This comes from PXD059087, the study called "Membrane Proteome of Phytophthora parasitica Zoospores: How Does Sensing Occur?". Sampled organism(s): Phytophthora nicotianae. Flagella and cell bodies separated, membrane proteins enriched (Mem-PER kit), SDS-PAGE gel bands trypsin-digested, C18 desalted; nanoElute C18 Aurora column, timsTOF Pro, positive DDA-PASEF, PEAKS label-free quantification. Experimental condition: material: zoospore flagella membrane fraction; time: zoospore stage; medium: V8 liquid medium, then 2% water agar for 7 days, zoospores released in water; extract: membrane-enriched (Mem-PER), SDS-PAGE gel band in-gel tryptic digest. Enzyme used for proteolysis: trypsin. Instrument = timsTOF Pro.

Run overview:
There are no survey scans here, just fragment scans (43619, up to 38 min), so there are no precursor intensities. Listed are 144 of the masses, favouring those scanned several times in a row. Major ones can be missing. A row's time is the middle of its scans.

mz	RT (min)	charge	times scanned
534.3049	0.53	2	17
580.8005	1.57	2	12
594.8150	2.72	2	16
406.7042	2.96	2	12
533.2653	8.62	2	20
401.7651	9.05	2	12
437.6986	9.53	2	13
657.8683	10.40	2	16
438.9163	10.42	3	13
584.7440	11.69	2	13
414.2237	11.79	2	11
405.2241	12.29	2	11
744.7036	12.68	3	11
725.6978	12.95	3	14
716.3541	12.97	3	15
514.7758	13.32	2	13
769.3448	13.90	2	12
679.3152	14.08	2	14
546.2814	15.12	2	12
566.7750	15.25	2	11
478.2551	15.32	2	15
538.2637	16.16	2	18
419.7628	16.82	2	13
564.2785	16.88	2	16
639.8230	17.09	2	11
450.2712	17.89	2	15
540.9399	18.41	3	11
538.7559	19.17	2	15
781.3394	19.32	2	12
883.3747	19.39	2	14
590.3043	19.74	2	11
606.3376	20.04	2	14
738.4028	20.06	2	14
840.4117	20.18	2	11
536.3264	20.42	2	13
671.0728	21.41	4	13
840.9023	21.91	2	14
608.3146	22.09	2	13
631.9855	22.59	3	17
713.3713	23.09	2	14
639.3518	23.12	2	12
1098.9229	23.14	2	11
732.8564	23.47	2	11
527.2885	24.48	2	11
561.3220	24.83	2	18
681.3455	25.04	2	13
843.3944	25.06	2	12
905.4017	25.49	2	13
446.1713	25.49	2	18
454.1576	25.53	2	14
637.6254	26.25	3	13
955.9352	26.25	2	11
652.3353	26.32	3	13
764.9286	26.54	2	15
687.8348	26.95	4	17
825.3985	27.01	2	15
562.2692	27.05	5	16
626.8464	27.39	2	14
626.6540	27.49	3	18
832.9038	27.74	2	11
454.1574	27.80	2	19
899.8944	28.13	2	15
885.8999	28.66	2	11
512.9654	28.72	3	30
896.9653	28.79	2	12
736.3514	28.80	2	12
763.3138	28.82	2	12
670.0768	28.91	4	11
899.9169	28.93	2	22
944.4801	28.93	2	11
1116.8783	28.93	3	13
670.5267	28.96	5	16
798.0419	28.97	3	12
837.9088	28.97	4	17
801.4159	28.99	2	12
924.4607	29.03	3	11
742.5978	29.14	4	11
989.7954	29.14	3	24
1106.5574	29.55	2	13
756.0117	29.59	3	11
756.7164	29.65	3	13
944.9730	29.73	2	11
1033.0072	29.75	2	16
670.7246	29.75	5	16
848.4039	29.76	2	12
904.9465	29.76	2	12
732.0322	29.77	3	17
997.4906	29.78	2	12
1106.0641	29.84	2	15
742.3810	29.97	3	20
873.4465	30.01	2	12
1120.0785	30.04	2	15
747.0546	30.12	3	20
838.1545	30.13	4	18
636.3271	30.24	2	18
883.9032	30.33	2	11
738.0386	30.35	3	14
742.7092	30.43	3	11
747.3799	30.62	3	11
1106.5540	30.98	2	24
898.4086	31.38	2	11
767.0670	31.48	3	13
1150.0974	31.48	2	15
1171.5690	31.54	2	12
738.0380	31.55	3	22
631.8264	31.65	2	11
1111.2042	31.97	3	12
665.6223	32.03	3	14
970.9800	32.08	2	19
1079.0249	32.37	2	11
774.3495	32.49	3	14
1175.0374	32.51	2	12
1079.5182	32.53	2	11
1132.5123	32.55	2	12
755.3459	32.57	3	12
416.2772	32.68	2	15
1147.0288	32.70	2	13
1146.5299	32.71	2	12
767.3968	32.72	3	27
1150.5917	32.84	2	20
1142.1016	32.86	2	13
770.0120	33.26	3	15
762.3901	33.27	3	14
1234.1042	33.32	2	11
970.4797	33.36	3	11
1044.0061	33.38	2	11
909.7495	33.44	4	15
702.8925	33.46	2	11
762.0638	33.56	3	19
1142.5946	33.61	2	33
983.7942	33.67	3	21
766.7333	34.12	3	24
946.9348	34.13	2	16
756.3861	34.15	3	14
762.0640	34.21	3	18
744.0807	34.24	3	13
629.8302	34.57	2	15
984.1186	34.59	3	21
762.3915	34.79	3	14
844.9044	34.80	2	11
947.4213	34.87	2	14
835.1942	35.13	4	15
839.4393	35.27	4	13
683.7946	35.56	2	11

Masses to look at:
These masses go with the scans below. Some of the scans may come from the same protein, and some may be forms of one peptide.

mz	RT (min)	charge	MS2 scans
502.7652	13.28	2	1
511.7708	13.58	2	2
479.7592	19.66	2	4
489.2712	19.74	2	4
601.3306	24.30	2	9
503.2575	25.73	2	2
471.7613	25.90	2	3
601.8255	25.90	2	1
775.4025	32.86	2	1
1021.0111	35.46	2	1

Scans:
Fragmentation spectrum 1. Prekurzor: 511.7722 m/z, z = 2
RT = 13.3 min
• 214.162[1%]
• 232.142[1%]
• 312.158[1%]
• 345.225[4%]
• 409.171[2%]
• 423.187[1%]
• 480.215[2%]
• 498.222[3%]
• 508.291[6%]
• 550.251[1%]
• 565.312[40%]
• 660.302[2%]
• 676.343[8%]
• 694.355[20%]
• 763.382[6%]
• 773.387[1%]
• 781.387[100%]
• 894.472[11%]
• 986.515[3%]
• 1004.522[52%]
Interpretation: QISEGYIGR 99%
Annotated peaks:
* 232.14 = y2+
* 312.16 = b3-NH3+
* 345.23 = y3+
* 498.22 = b5-NH3+
* 508.29 = y4+
* 565.31 = y5+
* 660.30 = b6-H2O+
* 676.34 = y6-H2O+
* 694.36 = y6+
* 763.38 = y7-H2O+
* 773.39 = b7-H2O+
* 781.39 = y7+
* 894.47 = y8+

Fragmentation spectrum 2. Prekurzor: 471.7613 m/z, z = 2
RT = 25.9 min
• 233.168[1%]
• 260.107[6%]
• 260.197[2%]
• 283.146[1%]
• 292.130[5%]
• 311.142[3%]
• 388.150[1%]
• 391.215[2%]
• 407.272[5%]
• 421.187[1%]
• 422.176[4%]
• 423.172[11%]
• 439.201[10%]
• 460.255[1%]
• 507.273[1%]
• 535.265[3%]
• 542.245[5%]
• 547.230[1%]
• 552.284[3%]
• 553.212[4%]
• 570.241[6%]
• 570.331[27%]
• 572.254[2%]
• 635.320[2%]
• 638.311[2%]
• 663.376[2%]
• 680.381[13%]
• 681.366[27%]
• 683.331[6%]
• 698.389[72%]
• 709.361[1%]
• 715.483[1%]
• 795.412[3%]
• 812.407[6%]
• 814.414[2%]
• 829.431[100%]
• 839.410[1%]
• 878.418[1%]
Interpretation: IMQYFIK 99%
Annotated peaks:
* 260.11 = internal MQ
* 260.20 = y2+
* 283.15 = internal YF-CO
* 292.13 = internal QY
* 311.14 = internal YF
* 407.27 = y3+
* 423.17 = internal MQY
* 439.20 = internal QYF
* 552.28 = internal QYFI
* 570.24 = internal MQYF
* 570.33 = y4+
* 681.37 = y5-NH3+
* 683.33 = b5+
* 698.39 = y5+
* 812.41 = y6-NH3+
* 829.43 = y6+

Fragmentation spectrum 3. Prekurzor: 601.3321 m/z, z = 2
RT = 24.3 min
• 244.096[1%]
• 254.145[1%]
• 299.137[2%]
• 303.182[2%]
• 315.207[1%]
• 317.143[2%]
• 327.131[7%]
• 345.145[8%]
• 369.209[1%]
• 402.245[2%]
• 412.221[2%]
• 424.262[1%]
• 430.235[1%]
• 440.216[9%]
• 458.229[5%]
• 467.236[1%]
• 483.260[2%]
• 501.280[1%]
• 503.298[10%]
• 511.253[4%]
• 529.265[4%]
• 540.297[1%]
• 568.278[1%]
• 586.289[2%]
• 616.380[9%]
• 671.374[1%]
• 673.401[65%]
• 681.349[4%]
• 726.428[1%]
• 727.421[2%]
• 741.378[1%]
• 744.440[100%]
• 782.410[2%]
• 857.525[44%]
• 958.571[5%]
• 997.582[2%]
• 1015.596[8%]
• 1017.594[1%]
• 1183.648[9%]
Interpretation: DAGTIAGLTVQR 99%
Annotated peaks:
* 244.10 = b3+
* 303.18 = y2+
* 327.13 = b4-H2O+
* 345.15 = b4+
* 402.25 = y3+
* 430.24 = a5+
* 440.22 = b5-H2O+
* 458.23 = b5+
* 503.30 = y4+
* 511.25 = b6-H2O+
* 529.27 = b6+
* 568.28 = b7-H2O+
* 586.29 = b7+
* 616.38 = y5+
* 673.40 = y6+
* 681.35 = b8-H2O+
* 726.43 = y7-H2O+
* 727.42 = y7-NH3+
* 744.44 = y7+
* 782.41 = b9-H2O+
* 857.53 = y8+
* 958.57 = y9+
* 997.58 = y10-H2O+
* 1015.60 = y10+

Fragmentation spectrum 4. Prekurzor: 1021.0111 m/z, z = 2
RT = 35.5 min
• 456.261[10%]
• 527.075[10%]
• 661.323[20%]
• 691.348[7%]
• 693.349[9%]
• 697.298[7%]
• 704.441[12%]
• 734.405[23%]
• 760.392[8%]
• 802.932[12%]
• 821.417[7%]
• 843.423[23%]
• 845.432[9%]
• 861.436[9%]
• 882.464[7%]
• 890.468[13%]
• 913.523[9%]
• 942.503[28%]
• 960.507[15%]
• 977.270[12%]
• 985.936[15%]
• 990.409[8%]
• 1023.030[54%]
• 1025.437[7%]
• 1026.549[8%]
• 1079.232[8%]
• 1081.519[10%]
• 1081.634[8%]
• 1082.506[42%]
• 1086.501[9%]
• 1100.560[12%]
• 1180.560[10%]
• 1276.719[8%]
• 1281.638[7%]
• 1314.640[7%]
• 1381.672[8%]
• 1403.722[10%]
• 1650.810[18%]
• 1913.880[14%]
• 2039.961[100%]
Interpretation: EVFDAVVTVPAYFNDAQR 60% / another sequence or form 40%
Annotated peaks:
* 661.32 = b6+
* 760.39 = b7+
* 843.42 = b8-H2O+
* 861.44 = b8+
* 942.50 = b9-H2O+
* 960.51 = b9+
* 1081.52 = y9+
* 1180.56 = y10+
* 1281.64 = y11+
* 1650.81 = b15-NH3+

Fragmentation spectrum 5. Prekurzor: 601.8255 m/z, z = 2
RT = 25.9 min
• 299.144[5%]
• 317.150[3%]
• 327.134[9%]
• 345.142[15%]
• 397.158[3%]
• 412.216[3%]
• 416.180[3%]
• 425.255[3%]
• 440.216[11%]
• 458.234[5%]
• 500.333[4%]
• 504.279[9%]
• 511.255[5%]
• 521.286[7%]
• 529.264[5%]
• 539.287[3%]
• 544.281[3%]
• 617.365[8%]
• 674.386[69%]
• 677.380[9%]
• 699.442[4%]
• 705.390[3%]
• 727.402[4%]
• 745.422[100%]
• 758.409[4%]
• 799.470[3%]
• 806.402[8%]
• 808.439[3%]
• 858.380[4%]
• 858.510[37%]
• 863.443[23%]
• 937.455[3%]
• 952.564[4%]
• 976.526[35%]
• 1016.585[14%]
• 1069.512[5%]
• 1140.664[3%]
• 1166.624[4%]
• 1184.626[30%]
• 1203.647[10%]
Relative to scan 3, this peptide measures about 0.99 Da heavier. Shared peaks include scan 3's b4+ and b6+. Shifted by that mass: that scan's y4+ to 504.28, y5+ to 617.37, y6+ to 674.39, y7+ to 745.42, y8+ to 858.51.
Interpretation: DAGTIAGLTVQ(deam)R 95%
Annotated peaks:
* 327.13 = b4-H2O+
* 345.14 = b4+
* 440.22 = b5-H2O+
* 504.28 = y4+
* 511.26 = b6-H2O+
* 529.26 = b6+
* 617.37 = y5+
* 674.39 = y6+
* 745.42 = y7+
* 858.51 = y8+
* 1016.59 = y10+

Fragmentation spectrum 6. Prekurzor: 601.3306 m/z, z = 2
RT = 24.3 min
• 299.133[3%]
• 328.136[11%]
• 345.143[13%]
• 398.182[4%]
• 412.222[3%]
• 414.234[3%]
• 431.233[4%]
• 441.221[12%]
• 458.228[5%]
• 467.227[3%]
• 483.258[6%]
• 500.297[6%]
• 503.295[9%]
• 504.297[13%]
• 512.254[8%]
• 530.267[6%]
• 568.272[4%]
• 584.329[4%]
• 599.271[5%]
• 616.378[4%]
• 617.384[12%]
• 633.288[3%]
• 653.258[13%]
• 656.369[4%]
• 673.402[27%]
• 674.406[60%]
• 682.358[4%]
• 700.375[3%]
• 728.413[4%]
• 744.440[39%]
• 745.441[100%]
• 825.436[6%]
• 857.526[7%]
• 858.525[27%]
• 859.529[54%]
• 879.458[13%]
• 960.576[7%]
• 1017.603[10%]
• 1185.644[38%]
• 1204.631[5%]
Same precursor as scan 3 and at about the same time. Shared peaks include scan 3's b4+, b5+, y4+, y5+, y6+, y7+ and y8+.
Interpretation: DAGTIAGLTVQR 90%
Annotated peaks:
* 345.14 = b4+
* 458.23 = b5+
* 503.30 = y4+
* 568.27 = b7-H2O+
* 616.38 = y5+
* 656.37 = y6-NH3+
* 673.40 = y6+
* 744.44 = y7+
* 857.53 = y8+

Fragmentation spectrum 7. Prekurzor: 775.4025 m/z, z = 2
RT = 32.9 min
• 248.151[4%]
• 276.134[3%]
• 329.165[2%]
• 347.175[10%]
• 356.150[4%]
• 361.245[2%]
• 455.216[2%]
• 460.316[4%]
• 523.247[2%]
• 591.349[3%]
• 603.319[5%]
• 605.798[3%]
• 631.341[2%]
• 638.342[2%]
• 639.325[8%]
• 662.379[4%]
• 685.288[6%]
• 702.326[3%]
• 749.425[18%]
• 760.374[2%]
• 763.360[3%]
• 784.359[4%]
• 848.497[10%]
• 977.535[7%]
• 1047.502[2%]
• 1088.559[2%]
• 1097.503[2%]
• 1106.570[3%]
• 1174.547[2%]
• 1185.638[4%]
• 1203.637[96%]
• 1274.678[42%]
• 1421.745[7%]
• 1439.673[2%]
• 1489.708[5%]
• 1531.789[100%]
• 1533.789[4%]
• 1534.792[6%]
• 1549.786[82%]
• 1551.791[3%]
Interpretation: QFAPEEVSAMVLTK 99%
Annotated peaks:
* 276.13 = b2+
* 329.17 = b3-H2O+
* 347.18 = b3+
* 361.25 = y3+
* 455.22 = internal PEEV
* 460.32 = y4+
* 591.35 = y5+
* 662.38 = y6+
* 685.29 = b6-NH3+
* 749.43 = y7+
* 784.36 = b7-NH3+
* 848.50 = y8+
* 977.54 = y9+
* 1088.56 = y10-H2O+
* 1106.57 = y10+
* 1185.64 = y11-H2O+
* 1203.64 = y11+
* 1274.68 = y12+
* 1421.75 = y13+

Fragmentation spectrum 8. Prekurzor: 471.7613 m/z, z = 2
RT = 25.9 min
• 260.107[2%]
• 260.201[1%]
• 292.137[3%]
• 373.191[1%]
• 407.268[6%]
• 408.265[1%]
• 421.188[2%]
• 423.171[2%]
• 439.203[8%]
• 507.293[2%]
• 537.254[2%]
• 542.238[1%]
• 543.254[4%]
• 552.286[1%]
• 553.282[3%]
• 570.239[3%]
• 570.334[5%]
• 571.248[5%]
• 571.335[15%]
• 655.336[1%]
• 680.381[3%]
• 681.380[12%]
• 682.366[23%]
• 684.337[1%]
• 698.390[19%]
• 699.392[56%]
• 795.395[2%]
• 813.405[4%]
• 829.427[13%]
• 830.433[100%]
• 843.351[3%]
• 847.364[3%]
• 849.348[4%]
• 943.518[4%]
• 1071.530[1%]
Same precursor as scan 2 and at about the same time. Shared peaks include that scan's y2+, y3+, y4+, y5+ and y6+.
Interpretation: IMQYFIK 90%
Annotated peaks:
* 260.20 = y2+
* 373.19 = b3+
* 407.27 = y3+
* 570.33 = y4+
* 698.39 = y5+
* 829.43 = y6+

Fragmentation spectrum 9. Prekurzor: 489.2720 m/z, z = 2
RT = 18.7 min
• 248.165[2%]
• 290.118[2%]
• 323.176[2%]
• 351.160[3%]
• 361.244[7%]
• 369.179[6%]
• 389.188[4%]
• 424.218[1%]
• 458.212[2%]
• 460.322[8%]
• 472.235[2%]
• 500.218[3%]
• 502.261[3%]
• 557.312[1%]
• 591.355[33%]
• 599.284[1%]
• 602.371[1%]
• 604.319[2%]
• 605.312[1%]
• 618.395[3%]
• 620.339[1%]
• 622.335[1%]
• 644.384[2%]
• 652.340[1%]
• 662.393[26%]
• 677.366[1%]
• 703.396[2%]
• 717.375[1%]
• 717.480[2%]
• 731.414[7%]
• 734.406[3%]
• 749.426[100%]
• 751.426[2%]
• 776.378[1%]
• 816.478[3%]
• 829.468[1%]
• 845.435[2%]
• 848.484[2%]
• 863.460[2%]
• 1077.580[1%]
Relative to scan 7, the neutral mass is about 572.26 Da lighter. Recurring here: scan 7's y3+, y4+, y5+, y6+, y7+ and y8+.
Interpretation: EVSAMVLTK 99%
Annotated peaks:
* 248.17 = y2+
* 290.12 = internal SAM
* 361.24 = y3+
* 369.18 = b4-H2O+
* 389.19 = internal VSAM
* 460.32 = y4+
* 500.22 = b5-H2O+
* 591.36 = y5+
* 599.28 = b6-H2O+
* 644.38 = y6-H2O+
* 662.39 = y6+
* 731.41 = y7-H2O+
* 749.43 = y7+
* 848.48 = y8+

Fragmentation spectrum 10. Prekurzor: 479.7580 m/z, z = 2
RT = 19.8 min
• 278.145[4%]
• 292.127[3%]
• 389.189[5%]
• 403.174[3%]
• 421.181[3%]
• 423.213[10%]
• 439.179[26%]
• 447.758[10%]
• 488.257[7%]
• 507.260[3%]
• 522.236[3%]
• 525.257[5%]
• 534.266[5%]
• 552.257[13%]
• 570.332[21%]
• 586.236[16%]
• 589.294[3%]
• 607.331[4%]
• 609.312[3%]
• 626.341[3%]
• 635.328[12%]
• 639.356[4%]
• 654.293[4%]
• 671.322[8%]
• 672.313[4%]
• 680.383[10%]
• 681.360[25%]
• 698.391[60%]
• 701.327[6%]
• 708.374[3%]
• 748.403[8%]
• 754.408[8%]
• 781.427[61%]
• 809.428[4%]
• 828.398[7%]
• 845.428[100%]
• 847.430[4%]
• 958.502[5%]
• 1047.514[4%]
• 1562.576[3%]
Relative to scan 2, the neutral mass is about 15.99 Da heavier. Shared peaks include scan 2's y4+ and y5+. Moved by the same mass: that scan's y6+ to 845.43.
Interpretation: IM(ox)QYFIK 99%
Annotated peaks:
* 389.19 = b3+
* 423.21 = y6++
* 447.76 = prec-CH4SO++
* 488.26 = b4-CH4SO+
* 552.26 = b4+
* 570.33 = y4+
* 586.24 = internal M(ox)QYF
* 681.36 = y5-NH3+
* 698.39 = y5+
* 748.40 = b6-CH4SO+
* 781.43 = y6-CH4SO+
* 828.40 = y6-NH3+
* 845.43 = y6+

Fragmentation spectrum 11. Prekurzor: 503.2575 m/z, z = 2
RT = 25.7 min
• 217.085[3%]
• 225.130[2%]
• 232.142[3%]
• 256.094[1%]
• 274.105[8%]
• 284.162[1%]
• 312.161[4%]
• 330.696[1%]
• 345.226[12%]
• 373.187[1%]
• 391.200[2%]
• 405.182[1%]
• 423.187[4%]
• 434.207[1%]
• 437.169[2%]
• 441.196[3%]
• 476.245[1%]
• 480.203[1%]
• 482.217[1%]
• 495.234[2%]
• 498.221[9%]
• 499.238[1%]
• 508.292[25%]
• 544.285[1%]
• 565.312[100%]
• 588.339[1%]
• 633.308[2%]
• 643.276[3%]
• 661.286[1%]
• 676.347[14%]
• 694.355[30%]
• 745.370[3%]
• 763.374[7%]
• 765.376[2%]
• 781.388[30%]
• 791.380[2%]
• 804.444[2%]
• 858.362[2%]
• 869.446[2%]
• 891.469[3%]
Compared with scan 1, the neutral mass is about 17.03 Da lighter. The peaks in common include scan 1's y2+, y3+, y4+, y5+, y6+ and y7+.
Interpretation: (pyro)-QISEGYIGR 99%
Annotated peaks:
* 217.09 = internal SE
* 232.14 = y2+
* 256.09 = internal SEG-H2O
* 274.11 = internal SEG
* 284.16 = a3+
* 312.16 = b3+
* 345.23 = y3+
* 391.20 = y7++
* 423.19 = b4-H2O+
* 437.17 = internal SEGY
* 441.20 = b4+
* 498.22 = b5+
* 508.29 = y4+
* 565.31 = y5+
* 643.28 = b6-H2O+
* 661.29 = b6+
* 676.35 = y6-H2O+
* 694.36 = y6+
* 763.37 = y7-H2O+
* 781.39 = y7+

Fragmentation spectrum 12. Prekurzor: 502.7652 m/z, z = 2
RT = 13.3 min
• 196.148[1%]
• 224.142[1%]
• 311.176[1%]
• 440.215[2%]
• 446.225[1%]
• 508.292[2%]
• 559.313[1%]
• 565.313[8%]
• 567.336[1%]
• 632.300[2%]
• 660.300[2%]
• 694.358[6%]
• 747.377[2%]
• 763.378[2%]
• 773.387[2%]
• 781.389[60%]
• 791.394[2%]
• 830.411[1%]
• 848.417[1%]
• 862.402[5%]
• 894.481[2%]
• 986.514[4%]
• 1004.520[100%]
Interpretation: no confident match

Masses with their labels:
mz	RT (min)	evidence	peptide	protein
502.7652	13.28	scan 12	unlabelled	-
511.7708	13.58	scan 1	QISEGYIGR	Luminal-binding protein (W2LNS6)
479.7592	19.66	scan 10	IM(ox)QYFIK	Luminal-binding protein (W2LNS6)
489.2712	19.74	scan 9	EVSAMVLTK	Luminal-binding protein (W2LNS6)
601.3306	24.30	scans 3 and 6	DAGTIAGLTVQR	Luminal-binding protein (W2LNS6)
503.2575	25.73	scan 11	(pyro)-QISEGYIGR	Luminal-binding protein (W2LNS6)
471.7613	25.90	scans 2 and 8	IMQYFIK	Luminal-binding protein (W2LNS6)
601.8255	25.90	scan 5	DAGTIAGLTVQ(deam)R	Luminal-binding protein (W2LNS6)
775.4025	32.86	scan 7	QFAPEEVSAMVLTK	Luminal-binding protein (W2LNS6)
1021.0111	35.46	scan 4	EVFDAVVTVPAYFNDAQR (uncertain)	Luminal-binding protein (W2LNS6), if the peptide is right

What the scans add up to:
- Scans 1, 2, 3, 5, 6, 7, 8, 9, 10 and 11: 5 peptides of Luminal-binding protein (L914_04062, W2LNS6). These scans cover residues 139-152, 155-163, 186-197 and 263-269 of its 658 residues. Scan 4 may belong here too.